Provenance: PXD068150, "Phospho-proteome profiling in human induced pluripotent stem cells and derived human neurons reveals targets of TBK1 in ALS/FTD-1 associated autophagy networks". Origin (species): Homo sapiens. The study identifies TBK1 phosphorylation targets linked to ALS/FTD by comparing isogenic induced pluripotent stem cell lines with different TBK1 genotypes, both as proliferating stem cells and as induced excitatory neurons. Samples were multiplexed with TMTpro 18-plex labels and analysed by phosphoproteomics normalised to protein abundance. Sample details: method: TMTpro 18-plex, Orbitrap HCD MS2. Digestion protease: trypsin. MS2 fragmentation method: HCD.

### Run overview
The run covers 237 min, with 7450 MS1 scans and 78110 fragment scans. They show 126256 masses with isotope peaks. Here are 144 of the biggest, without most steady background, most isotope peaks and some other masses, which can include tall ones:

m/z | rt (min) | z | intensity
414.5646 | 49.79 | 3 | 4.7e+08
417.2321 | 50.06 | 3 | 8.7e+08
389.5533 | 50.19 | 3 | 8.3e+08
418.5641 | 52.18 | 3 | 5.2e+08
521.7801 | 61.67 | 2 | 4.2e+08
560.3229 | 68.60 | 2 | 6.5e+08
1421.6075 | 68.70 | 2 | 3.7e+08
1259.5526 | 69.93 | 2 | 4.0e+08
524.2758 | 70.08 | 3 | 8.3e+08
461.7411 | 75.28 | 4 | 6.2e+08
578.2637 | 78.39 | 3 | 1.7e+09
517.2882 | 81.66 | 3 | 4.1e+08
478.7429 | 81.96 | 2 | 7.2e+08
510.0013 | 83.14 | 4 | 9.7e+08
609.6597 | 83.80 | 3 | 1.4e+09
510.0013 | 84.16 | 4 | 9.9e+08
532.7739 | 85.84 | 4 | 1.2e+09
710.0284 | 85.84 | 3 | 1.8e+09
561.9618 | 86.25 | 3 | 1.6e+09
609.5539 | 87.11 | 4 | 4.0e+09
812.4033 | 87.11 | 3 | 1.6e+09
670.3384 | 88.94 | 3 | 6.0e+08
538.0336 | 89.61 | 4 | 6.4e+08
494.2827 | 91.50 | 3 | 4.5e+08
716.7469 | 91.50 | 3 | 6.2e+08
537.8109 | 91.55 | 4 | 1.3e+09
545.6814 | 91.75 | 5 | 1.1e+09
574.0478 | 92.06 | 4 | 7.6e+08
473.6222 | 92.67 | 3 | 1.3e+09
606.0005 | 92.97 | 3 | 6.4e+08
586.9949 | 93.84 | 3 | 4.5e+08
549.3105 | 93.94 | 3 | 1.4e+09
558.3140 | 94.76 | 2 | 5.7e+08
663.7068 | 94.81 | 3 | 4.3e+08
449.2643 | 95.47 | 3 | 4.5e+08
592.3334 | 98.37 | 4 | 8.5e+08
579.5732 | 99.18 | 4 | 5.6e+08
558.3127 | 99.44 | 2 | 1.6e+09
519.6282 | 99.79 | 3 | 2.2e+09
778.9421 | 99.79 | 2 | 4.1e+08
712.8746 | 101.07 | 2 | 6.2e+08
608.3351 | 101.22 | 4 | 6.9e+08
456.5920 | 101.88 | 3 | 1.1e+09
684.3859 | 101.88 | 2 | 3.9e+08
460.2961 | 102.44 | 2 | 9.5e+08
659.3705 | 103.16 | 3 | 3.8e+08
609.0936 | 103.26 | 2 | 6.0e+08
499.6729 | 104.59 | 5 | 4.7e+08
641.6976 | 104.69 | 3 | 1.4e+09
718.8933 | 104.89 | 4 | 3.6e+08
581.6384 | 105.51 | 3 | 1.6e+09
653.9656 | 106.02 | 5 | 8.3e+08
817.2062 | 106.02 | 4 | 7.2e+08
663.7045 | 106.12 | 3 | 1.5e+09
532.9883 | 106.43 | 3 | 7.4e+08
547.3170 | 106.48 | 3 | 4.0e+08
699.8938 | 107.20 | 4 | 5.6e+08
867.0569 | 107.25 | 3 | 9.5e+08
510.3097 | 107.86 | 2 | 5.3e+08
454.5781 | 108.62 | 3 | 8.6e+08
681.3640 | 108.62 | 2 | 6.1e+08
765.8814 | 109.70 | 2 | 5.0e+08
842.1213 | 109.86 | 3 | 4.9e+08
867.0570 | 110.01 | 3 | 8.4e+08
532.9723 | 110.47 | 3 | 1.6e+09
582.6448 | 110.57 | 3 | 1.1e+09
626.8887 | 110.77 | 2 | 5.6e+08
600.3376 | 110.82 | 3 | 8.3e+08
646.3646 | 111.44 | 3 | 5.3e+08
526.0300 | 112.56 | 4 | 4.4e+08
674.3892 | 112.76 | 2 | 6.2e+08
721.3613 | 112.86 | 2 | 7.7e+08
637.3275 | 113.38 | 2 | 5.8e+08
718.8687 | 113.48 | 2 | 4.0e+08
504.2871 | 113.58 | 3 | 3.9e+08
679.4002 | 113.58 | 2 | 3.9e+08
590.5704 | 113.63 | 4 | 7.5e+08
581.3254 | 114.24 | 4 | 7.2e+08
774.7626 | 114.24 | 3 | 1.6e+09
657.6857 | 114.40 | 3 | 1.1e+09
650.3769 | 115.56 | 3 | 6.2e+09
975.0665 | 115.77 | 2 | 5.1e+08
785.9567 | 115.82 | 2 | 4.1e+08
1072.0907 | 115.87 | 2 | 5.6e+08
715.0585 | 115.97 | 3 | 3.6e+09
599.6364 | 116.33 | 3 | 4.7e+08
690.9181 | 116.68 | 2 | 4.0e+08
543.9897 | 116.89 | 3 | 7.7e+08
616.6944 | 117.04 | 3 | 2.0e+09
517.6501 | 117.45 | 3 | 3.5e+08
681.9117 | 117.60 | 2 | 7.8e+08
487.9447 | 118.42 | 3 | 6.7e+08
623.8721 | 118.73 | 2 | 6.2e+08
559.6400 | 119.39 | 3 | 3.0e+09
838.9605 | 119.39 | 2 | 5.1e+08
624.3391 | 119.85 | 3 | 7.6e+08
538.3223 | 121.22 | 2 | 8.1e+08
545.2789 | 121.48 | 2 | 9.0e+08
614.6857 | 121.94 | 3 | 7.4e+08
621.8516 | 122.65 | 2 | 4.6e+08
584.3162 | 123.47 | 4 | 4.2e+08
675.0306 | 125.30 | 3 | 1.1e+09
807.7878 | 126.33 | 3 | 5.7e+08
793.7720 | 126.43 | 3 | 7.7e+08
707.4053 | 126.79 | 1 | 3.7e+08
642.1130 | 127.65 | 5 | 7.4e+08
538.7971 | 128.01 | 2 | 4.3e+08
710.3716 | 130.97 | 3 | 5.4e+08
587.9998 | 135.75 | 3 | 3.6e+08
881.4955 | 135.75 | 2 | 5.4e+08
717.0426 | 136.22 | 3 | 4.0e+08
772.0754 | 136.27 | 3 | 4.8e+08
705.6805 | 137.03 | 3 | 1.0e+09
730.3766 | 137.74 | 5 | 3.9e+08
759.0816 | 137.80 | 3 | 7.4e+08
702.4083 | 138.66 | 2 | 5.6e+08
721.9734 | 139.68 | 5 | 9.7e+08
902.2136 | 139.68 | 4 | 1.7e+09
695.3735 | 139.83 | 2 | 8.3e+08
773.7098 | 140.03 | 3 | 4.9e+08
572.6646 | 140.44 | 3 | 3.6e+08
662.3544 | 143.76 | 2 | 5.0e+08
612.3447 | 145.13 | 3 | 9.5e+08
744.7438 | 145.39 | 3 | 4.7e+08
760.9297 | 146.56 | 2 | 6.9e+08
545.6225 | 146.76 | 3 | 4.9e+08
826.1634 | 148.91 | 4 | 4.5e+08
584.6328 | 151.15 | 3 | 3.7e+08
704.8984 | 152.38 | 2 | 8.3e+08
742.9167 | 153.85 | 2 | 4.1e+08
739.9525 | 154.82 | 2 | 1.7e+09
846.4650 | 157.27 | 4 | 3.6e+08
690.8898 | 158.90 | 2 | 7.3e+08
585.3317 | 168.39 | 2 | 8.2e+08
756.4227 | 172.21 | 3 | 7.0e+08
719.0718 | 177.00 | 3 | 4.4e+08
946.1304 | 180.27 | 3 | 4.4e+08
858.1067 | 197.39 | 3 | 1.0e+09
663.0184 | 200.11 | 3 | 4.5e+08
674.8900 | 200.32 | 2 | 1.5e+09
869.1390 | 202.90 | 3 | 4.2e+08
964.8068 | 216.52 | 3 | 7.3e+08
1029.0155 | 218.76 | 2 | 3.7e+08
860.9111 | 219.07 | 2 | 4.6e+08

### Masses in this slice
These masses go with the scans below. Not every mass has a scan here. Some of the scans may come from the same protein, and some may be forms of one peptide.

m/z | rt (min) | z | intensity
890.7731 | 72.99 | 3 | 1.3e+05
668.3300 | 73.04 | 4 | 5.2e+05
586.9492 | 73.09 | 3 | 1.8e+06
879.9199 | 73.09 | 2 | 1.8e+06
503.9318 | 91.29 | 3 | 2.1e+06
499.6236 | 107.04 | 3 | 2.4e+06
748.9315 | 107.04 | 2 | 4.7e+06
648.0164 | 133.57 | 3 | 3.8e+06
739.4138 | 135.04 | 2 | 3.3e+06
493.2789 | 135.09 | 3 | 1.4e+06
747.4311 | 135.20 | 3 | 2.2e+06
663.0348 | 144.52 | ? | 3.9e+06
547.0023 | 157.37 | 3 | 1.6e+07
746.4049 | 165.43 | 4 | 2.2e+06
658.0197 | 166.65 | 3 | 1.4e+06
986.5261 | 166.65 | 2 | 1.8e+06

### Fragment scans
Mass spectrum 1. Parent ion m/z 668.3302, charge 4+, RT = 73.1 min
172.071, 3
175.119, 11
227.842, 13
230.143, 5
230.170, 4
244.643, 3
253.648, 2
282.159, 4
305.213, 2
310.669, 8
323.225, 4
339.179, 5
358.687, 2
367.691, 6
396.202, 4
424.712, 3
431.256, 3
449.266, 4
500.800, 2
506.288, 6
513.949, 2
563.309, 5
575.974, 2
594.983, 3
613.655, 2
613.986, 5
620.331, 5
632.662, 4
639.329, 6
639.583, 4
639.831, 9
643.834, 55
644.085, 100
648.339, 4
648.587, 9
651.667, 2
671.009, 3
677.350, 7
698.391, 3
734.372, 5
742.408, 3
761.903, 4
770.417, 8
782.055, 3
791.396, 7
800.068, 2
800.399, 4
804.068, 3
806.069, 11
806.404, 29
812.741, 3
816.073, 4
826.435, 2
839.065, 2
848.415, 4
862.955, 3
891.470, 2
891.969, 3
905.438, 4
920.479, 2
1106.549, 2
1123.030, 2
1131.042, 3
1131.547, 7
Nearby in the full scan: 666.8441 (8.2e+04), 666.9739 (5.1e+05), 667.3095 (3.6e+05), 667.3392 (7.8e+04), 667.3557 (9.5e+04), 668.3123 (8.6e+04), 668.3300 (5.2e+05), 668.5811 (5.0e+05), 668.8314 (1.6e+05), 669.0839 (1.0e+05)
Peaks accounted for:
172.07  int(GGG)
175.12  y1
230.14  y3^2
305.21  tag ion
431.26  b2-H2O
449.27  b2
506.29  b3
563.31  b4
620.33  b5
639.83  y7^2
643.83  precursor-H3PO4^4
644.09  precursor-H3PO4^4 isotope
677.35  b6
698.39  y9-H3PO4^2
734.37  b7
770.42  y11-H3PO4^2
791.40  b8
848.42  b9
862.96  y13-H3PO4^2
891.47  y14-H3PO4^2
891.97  y14-H3PO4^2 isotope
905.44  b10
Call: (+304.21)-GSGGGGGGGGQGSTNYGK(+304.21)S(+79.97)QRR
Certainty: 85%
Lower-ranked matches: (+304.21)-GSGGGGGGGGQGST(+79.97)NYGK(+304.21)SQRR (prob. 10%)
The fragments leave the site open.
Source protein: Isoform 3 of Heterogeneous nuclear ribonucleoprotein A/B (HNRNPAB, Q99729-3)

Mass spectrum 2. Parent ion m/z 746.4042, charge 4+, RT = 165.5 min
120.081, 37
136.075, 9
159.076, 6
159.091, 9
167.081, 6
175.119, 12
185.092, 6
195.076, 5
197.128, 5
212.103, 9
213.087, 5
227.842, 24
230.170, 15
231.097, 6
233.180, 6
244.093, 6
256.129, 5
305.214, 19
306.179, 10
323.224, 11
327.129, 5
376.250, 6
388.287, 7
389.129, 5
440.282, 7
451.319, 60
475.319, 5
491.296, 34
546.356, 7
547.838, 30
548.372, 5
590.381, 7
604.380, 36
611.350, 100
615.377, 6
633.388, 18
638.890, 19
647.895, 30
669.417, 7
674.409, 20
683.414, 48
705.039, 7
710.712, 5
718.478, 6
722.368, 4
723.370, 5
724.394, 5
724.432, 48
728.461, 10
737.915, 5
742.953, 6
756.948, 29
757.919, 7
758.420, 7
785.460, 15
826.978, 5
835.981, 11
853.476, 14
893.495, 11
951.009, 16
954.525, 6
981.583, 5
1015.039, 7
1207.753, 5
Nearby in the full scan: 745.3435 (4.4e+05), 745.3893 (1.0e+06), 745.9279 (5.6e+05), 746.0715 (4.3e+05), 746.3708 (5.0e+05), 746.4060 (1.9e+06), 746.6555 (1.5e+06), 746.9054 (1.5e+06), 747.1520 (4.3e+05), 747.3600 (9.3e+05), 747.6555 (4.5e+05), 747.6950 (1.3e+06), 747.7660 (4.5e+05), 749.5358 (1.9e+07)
Peaks accounted for:
120.08  immonium F
159.08  int(SA)
213.09  int(TE-H2O)
231.10  int(TE)
244.09  int(DQ)
305.21  tag ion
306.18  y2^2
389.13  int(GTDD)
451.32  y1
491.30  b3^2
547.84  b4^2
604.38  b5^2
611.35  y2
638.89  b6-H2O^2
647.90  b6^2
674.41  b7-H2O^2
683.41  b7^2
724.43  y3
756.95  b8^2
785.46  b9^2
826.98  b10-H2O^2
835.98  b10^2
853.48  y4
893.50  b11^2
951.01  b12^2
954.53  y5
981.58  b3
1015.04  b13^2
1207.75  b5
Call: (+304.21)-K(+304.21)EDLISAFGTDDQTEIC(+57.02)K(+304.21)
Certainty: 99%
Lower-ranked matches: none
Source protein: Ribosome maturation protein SBDS (SBDS, Q9Y3A5)

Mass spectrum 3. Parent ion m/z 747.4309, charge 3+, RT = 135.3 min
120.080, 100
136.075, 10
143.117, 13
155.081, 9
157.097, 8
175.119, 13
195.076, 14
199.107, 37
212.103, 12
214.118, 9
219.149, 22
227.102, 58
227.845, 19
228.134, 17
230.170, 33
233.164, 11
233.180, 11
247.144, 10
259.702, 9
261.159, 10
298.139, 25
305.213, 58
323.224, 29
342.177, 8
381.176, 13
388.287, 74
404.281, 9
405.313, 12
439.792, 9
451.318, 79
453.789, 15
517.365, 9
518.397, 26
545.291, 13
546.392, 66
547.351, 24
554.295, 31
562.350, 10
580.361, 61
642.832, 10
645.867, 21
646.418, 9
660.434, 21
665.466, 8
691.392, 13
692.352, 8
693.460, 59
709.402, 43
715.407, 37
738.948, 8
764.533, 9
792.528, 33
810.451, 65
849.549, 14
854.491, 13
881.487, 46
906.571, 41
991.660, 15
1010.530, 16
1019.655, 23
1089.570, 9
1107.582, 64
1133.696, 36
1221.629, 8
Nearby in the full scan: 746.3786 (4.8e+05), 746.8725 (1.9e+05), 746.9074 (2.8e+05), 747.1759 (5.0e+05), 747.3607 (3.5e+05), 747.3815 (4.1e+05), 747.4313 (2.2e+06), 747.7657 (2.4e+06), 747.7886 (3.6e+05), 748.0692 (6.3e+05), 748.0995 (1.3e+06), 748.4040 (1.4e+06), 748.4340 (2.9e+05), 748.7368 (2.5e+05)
Peaks accounted for:
120.08  immonium F
157.10  int(VG)
199.11  int(PE-CO)
212.10  int(NP)
214.12  int(VGG)
219.15  int(FV-CO)
227.10  int(PE)
228.13  int(LN)
233.16  int(IF-CO)
247.14  int(FV)
261.16  int(IF)
298.14  int(PEA)
305.21  tag ion
342.18  int(GGLN)
405.31  a1
451.32  y1
453.79  b6^2
518.40  a2
545.29  y7-H2O^2
546.39  b2
554.30  y7^2
562.35  y2-H2O
580.36  y2
665.47  a3
691.39  y3-H2O
693.46  b3
709.40  y3
764.53  a4
792.53  b4
810.45  y4
849.55  b5
881.49  y5
906.57  b6
991.66  a7
1010.53  y6
1019.66  b7
1089.57  y7-H2O
1107.58  y7
1133.70  b8
1221.63  y8
Call: K(+304.21)IFVGGLNPEATEEK(+304.21)
Certainty: 98%
Lower-ranked matches: none
Source protein: Isoform 3 of Heterogeneous nuclear ribonucleoprotein A/B (HNRNPAB, Q99729-3) (or a close relative)

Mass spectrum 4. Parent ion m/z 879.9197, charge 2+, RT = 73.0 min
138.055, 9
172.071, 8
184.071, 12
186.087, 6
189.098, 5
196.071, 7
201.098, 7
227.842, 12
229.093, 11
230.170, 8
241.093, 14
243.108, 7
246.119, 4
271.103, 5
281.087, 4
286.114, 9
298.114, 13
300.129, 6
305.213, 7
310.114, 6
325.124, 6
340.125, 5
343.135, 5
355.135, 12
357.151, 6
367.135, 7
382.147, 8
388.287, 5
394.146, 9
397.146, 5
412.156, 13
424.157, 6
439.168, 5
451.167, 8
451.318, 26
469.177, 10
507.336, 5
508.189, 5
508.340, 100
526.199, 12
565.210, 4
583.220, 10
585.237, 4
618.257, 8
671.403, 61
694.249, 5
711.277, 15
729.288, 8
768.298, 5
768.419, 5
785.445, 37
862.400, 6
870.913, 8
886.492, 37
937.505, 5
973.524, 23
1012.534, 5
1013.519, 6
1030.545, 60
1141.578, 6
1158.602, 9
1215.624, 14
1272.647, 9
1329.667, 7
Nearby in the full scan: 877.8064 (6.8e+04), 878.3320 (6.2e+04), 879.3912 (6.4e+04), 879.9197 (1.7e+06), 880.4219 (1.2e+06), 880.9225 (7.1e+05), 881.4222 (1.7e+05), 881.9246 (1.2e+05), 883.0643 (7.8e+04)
Peaks accounted for:
172.07  int(GGG)
184.07  b3-H2O
186.09  int(GQ)
229.09  int(GGGG)
241.09  b4-H2O
243.11  int(GGQ)
298.11  b5-H2O
300.13  int(GGGQ)
305.21  tag ion
355.14  b6-H2O
412.16  b7-H2O
451.32  y1
469.18  b8-H2O
508.34  y2
526.20  b9-H2O
583.22  b10-H2O
671.40  y3
711.28  b11-H2O
729.29  b11
768.30  b12-H2O
768.42  y4-NH3
785.45  y4
870.91  precursor-H2O^2
886.49  y5
973.52  y6
1012.53  y7-H2O
1013.52  y7-NH3
1030.55  y7
1141.58  y8-NH3
1158.60  y8
1215.62  y9
1272.65  y10
1329.67  y11
Call: GSGGGGGGGGQGSTNYGK(+304.21)
Certainty: 99%
Lower-ranked matches: none
Source protein: Isoform 3 of Heterogeneous nuclear ribonucleoprotein A/B (HNRNPAB, Q99729-3)

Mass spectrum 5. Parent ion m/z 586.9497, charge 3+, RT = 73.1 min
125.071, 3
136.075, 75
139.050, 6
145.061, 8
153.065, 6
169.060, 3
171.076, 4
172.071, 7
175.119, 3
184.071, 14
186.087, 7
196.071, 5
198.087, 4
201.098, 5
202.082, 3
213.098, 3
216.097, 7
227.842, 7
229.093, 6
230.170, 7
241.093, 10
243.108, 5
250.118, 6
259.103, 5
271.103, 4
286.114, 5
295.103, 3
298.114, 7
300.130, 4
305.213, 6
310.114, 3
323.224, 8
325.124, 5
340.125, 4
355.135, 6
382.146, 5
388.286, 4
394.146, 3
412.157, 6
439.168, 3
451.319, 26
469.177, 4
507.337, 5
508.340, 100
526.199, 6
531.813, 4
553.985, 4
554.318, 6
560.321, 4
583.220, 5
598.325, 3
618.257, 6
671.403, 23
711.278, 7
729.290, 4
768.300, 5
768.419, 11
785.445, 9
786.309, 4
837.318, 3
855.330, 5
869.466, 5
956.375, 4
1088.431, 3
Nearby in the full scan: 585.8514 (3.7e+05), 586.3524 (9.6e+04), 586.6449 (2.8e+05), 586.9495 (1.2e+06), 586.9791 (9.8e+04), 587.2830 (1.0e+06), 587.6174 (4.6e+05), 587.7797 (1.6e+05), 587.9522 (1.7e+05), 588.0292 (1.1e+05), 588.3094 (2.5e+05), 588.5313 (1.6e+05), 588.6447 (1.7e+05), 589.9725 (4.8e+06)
The same neutral mass as scan 4, at another charge and at about the same time. The peaks in common include scan 4's b11, y1, y2, y3 and y4.
Peaks accounted for:
136.08  immonium Y
145.06  b2
172.07  int(GGG)
184.07  b3-H2O
186.09  int(GQ)
198.09  int(TN-H2O)
202.08  b3
216.10  int(TN)
229.09  int(GGGG)
241.09  b4-H2O
243.11  int(GGQ)
259.10  b4
298.11  b5-H2O
300.13  int(GGGQ)
305.21  tag ion
355.14  b6-H2O
412.16  b7-H2O
451.32  y1
469.18  b8-H2O
508.34  y2
526.20  b9-H2O
583.22  b10-H2O
671.40  y3
711.28  b11-H2O
729.29  b11
768.30  b12-H2O
768.42  y4-NH3
785.45  y4
786.31  b12
855.33  b13-H2O
869.47  y5-NH3
956.38  b14-H2O
1088.43  b15
Call: GSGGGGGGGGQGSTNYGK(+304.21)
Certainty: 99%
Lower-ranked matches: none
Source protein: Isoform 3 of Heterogeneous nuclear ribonucleoprotein A/B (HNRNPAB, Q99729-3)

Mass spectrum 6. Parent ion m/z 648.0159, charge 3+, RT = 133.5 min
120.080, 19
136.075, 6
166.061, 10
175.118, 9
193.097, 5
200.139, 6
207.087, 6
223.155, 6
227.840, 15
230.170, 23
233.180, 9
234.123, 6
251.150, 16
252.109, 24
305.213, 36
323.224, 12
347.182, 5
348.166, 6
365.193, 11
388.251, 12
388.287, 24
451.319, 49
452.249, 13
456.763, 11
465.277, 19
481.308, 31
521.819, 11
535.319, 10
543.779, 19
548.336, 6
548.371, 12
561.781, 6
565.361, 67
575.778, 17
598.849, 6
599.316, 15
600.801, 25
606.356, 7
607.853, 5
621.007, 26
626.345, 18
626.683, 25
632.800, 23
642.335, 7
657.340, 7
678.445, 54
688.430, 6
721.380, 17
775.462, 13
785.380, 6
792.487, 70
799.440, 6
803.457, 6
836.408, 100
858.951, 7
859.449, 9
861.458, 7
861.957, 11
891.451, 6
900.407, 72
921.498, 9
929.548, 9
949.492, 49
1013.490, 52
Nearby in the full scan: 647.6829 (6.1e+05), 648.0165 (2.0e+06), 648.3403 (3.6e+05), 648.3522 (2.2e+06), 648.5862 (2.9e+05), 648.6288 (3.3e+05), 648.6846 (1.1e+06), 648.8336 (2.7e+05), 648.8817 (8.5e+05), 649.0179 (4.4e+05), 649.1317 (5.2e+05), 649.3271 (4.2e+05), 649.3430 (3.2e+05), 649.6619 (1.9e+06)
Peaks accounted for:
120.08  immonium F
223.16  int(LH-CO)
251.15  int(LH)
252.11  int(HN)
305.21  tag ion
365.19  int(LHN)
451.32  y1
452.25  b1
456.76  y5-NH3^2
465.28  y5^2
521.82  y6^2
535.32  b2-CH4SO
548.34  y2-NH3
565.36  y2
575.78  b7^2
599.32  b2
606.36  b3-CH4SO
626.68  precursor-CH4SO^3
632.80  b8^2
642.34  precursor-NH3^3
678.45  y3
721.38  b4-CH4SO
775.46  y4-NH3
785.38  b4
792.49  y4
836.41  b5-CH4SO
900.41  b5
929.55  y5
949.49  b6-CH4SO
1013.49  b6
Call: (+304.21)-M(+15.99)FADDLHNLNK(+304.21)
Certainty: 99%
Lower-ranked matches: none
Source protein: Large ribosomal subunit protein mL51 (MRPL51, Q4U2R6)

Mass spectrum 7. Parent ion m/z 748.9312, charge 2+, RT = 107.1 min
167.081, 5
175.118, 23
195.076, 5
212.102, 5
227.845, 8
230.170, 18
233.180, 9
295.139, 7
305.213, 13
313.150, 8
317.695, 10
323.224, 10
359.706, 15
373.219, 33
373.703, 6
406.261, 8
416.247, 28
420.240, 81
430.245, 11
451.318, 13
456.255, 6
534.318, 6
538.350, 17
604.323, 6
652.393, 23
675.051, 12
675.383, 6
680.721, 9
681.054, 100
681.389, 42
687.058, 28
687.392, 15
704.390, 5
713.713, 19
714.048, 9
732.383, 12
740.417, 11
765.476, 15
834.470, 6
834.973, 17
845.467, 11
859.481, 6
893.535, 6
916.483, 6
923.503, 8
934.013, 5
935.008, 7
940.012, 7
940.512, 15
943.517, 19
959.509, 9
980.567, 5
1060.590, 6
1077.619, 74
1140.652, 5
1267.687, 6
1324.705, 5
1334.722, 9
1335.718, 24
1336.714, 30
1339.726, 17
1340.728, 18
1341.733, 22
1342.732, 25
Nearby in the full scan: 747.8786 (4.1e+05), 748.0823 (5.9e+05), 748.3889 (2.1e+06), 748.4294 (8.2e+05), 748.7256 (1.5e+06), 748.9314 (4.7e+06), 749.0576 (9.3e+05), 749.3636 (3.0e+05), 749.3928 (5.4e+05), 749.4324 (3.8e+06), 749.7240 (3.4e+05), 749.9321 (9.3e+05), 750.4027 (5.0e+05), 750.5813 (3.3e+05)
Peaks accounted for:
295.14  int(PSQ-H2O)
305.21  tag ion
313.15  int(PSQ)
420.24  b1
451.32  y1
538.35  y2
604.32  b3
652.39  y3
704.39  a4
732.38  b4
740.42  precursor-NH3^2
765.48  y4
845.47  b5
893.54  y5
959.51  b6
980.57  y6
1060.59  y7-NH3
1077.62  y7
Call: (+304.21)-DPSQLNSK(+304.21)
Certainty: 99%
Lower-ranked matches: none
Source protein: THUMP domain-containing protein 1 (THUMPD1, Q9NXG2)

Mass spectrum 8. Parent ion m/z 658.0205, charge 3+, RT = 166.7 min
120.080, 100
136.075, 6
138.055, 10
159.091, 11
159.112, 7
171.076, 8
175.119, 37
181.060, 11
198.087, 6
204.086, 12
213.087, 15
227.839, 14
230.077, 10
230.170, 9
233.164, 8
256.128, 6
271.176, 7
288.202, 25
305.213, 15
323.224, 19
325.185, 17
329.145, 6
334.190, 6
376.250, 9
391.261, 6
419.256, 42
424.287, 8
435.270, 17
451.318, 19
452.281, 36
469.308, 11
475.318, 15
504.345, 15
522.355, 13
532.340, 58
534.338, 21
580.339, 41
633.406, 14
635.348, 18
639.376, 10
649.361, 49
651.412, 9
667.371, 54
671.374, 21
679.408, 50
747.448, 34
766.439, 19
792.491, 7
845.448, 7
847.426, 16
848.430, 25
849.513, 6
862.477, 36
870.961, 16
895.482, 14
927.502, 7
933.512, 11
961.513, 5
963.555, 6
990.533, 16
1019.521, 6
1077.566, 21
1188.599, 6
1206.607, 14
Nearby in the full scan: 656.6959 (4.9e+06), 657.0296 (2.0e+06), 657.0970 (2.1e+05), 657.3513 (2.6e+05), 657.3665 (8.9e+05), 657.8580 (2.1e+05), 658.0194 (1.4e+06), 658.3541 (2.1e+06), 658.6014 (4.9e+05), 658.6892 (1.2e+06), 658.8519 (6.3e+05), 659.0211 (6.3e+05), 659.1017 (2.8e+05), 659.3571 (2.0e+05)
Peaks accounted for:
120.08  immonium F
175.12  y1
230.08  int(N(+0.98)N)
271.18  y2-NH3
288.20  y2
305.21  tag ion
329.15  int(N(+0.98)NV)
424.29  a1
435.27  y3
452.28  b1
534.34  y4
580.34  b2
633.41  y5
639.38  a3
649.36  b3-H2O
667.37  b3
747.45  y6
766.44  b4
845.45  y7-NH3
862.48  y7
895.48  b5
933.51  y8
990.53  y9
1077.57  y10
1188.60  y11-H2O
1206.61  y11
Call: (+304.21)-FQSVESGAN(+0.98)NVVFIR
Certainty: 95%
Lower-ranked matches: none
Source protein: THUMP domain-containing protein 1 (THUMPD1, Q9NXG2)

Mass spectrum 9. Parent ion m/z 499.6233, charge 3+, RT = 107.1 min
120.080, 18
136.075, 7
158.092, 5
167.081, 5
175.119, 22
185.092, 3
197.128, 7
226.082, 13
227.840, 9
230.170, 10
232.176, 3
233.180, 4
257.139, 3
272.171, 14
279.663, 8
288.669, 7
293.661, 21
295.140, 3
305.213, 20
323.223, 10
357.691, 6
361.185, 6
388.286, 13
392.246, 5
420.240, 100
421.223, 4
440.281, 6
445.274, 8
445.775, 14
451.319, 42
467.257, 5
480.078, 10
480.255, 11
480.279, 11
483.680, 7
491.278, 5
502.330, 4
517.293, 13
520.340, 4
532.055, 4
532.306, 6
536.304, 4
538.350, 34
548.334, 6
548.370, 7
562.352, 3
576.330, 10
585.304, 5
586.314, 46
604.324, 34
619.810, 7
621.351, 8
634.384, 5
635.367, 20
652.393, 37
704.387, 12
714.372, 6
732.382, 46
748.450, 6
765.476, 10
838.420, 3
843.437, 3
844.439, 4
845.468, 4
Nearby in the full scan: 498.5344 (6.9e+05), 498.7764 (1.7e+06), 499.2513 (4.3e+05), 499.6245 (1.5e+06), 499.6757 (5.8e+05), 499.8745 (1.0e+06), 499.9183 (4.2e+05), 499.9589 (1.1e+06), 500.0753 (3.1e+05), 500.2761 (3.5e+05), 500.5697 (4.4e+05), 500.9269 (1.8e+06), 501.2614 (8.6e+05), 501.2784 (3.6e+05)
Same neutral mass as scan 7, at another charge and at about the same time. Recurring here: that scan's b1, b3, b4, b5, y1, y2, y3 and y4.
Peaks accounted for:
167.08  int(PS-H2O)
185.09  int(PS)
305.21  tag ion
392.25  a1
420.24  b1
451.32  y1
517.29  b2
520.34  y2-H2O
538.35  y2
576.33  a3
586.31  b3-H2O
604.32  b3
634.38  y3-H2O
635.37  y3-NH3
652.39  y3
704.39  a4
714.37  b4-H2O
732.38  b4
748.45  y4-NH3
765.48  y4
845.47  b5
Call: (+304.21)-DPSQLNSK(+304.21)
Certainty: 99%
Lower-ranked matches: none
Source protein: THUMP domain-containing protein 1 (THUMPD1, Q9NXG2)

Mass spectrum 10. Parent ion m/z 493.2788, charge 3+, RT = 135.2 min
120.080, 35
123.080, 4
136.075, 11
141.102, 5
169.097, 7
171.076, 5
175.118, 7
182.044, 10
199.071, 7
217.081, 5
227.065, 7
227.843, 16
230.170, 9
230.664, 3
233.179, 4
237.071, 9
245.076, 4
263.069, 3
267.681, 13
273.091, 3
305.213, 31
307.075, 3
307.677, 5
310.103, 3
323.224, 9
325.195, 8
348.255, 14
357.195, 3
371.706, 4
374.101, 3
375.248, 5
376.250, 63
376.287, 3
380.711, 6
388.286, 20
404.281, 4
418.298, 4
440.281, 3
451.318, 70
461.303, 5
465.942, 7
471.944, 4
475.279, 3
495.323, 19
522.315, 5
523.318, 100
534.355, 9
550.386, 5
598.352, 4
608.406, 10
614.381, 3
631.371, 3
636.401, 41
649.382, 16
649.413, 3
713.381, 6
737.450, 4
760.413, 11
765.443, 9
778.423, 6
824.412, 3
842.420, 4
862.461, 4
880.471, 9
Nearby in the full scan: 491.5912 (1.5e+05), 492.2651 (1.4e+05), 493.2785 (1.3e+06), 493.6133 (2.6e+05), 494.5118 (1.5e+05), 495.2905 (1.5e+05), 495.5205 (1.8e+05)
Peaks accounted for:
120.08  immonium F
217.08  int(ED-CO)
227.07  int(ED-H2O)
245.08  int(ED)
263.07  int(DM(+15.99))
305.21  tag ion
325.20  y3-CH4SO^2
348.26  a1
357.20  y3^2
376.25  b1
451.32  y1
471.94  precursor-CH4SO^3
495.32  a2
523.32  b2
534.36  y2-CH4SO
598.35  y2
608.41  a3
636.40  b3
649.38  y3-CH4SO
713.38  y3
737.45  a4
765.44  b4
778.42  y4-CH4SO
824.41  y4-H2O
842.42  y4
862.46  b5-H2O
880.47  b5
Call: (+304.21)-AFLEDM(+15.99)K(+304.21)
Certainty: 99%
Lower-ranked matches: none
Source protein: THUMP domain-containing protein 1 (THUMPD1, Q9NXG2)

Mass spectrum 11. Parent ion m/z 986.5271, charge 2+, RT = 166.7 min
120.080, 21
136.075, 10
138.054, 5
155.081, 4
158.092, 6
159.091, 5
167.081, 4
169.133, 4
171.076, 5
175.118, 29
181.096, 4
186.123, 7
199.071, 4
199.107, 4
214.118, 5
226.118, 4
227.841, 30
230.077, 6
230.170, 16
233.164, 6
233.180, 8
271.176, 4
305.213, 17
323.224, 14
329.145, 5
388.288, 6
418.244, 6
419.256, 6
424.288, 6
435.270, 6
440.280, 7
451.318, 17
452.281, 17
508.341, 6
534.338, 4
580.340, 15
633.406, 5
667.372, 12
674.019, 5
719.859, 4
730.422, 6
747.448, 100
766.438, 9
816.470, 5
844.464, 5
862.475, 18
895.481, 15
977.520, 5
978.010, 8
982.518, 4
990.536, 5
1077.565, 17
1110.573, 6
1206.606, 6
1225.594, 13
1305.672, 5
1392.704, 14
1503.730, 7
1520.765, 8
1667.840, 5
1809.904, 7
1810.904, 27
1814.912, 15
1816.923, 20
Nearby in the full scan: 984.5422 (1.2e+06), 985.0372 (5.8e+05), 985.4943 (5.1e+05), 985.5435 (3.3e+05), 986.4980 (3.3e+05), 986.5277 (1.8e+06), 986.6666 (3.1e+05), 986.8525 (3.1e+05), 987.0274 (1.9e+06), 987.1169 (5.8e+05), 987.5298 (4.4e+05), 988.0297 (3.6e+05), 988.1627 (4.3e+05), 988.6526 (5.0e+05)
The same neutral mass as scan 8, in a different charge state and at about the same time. Shared peaks include scan 8's y3, y4, y5, y6, y7, y9, y10 and y11.
Peaks accounted for:
120.08  immonium F
158.09  y1-NH3
175.12  y1
186.12  int(NV-CO)
214.12  int(NV)
230.08  int(N(+0.98)N)
271.18  y2-NH3
305.21  tag ion
329.15  int(N(+0.98)NV)
418.24  y3-NH3
424.29  a1
435.27  y3
452.28  b1
534.34  y4
580.34  b2
633.41  y5
667.37  b3
730.42  y6-NH3
747.45  y6
766.44  b4
862.48  y7
895.48  b5
977.52  precursor-H2O^2
978.01  precursor-NH3^2
982.52  b6
990.54  y9
1077.57  y10
1110.57  b8
1206.61  y11
1225.59  b9
1305.67  y12
1392.70  y13
1503.73  y14-NH3
1520.77  y14
Call: (+304.21)-FQSVESGAN(+0.98)NVVFIR
Certainty: 99%
Lower-ranked matches: none
Source protein: THUMP domain-containing protein 1 (THUMPD1, Q9NXG2)

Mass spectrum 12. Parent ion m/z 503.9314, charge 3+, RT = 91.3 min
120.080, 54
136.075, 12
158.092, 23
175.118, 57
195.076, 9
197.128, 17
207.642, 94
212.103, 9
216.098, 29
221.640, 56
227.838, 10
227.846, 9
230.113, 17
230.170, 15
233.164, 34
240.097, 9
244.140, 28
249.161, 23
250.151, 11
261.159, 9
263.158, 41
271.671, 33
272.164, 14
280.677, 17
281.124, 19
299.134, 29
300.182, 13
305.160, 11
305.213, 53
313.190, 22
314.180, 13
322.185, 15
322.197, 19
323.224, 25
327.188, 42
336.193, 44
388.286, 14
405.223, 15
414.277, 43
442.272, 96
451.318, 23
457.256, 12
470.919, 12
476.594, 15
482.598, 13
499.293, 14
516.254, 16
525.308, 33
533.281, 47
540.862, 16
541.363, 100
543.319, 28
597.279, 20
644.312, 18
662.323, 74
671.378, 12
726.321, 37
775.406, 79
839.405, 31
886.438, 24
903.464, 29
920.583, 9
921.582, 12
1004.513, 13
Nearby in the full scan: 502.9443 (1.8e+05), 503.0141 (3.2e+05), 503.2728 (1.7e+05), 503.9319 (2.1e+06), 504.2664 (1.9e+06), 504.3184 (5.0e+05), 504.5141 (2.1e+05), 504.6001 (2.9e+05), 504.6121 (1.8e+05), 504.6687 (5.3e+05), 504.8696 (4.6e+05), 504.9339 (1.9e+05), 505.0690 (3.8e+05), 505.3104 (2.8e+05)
Peaks accounted for:
120.08  immonium F
158.09  y1-NH3
175.12  y1
221.64  b1^2
263.16  b2-H2O^2
272.16  b2^2
305.16  y2-NH3
305.21  tag ion
322.19  y2
327.19  b3-H2O^2
336.19  b3^2
405.22  y3-CH4SO
414.28  a1
442.27  b1
457.26  b5^2
482.60  precursor-CH4SO^3
525.31  b2-H2O
533.28  y4-CH4SO
543.32  b2
597.28  y4
662.32  y5-CH4SO
671.38  b3
726.32  y5
775.41  y6-CH4SO
839.41  y6
903.46  y7-CH4SO
1004.51  y8-CH4SO
Call: (+304.21)-HTQLEQM(+15.99)FR
Certainty: 99%
Lower-ranked matches: none
Source protein: Ribosome maturation protein SBDS (SBDS, Q9Y3A5)

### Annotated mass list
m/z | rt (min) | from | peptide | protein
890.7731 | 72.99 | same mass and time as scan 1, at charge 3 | (+304.21)-GSGGGGGGGGQGSTNYGK(+304.21)S(+79.97)QRR (site uncertain) | HNRNPAB
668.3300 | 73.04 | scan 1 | (+304.21)-GSGGGGGGGGQGSTNYGK(+304.21)S(+79.97)QRR (site uncertain) | HNRNPAB
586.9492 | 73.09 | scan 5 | GSGGGGGGGGQGSTNYGK(+304.21) | HNRNPAB
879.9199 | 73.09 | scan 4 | GSGGGGGGGGQGSTNYGK(+304.21) | HNRNPAB
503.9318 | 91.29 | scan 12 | (+304.21)-HTQLEQM(+15.99)FR | SBDS
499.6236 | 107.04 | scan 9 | (+304.21)-DPSQLNSK(+304.21) | THUMPD1
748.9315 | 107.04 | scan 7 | (+304.21)-DPSQLNSK(+304.21) | THUMPD1
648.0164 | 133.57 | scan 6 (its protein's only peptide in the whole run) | (+304.21)-M(+15.99)FADDLHNLNK(+304.21) | MRPL51 (rests on one peptide)
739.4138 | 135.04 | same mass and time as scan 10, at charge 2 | (+304.21)-AFLEDM(+15.99)K(+304.21) | THUMPD1
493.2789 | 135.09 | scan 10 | (+304.21)-AFLEDM(+15.99)K(+304.21) | THUMPD1
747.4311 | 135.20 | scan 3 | K(+304.21)IFVGGLNPEATEEK(+304.21) | HNRNPAB (or a close relative)
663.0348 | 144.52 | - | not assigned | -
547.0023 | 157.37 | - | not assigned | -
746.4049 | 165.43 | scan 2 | (+304.21)-K(+304.21)EDLISAFGTDDQTEIC(+57.02)K(+304.21) | SBDS
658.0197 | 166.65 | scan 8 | (+304.21)-FQSVESGAN(+0.98)NVVFIR | THUMPD1
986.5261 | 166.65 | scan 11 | (+304.21)-FQSVESGAN(+0.98)NVVFIR | THUMPD1

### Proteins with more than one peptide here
- Scans 1, 3, 4 and 5: 3 peptides of Isoform 3 of Heterogeneous nuclear ribonucleoprotein A/B (HNRNPAB, Q99729-3). These scans cover residues 155-169 and 254-275 of its 285 residues. 1 of the peptides could also come from a close relative.
- Scans 2 and 12: 2 peptides of Ribosome maturation protein SBDS (SBDS, Q9Y3A5). These scans cover residues 68-85 and 101-109 of its 250 residues.
- Scans 7, 8, 9, 10 and 11: 3 peptides of THUMP domain-containing protein 1 (THUMPD1, Q9NXG2). These scans cover residues 117-131, 171-177 and 273-280 of its 353 residues.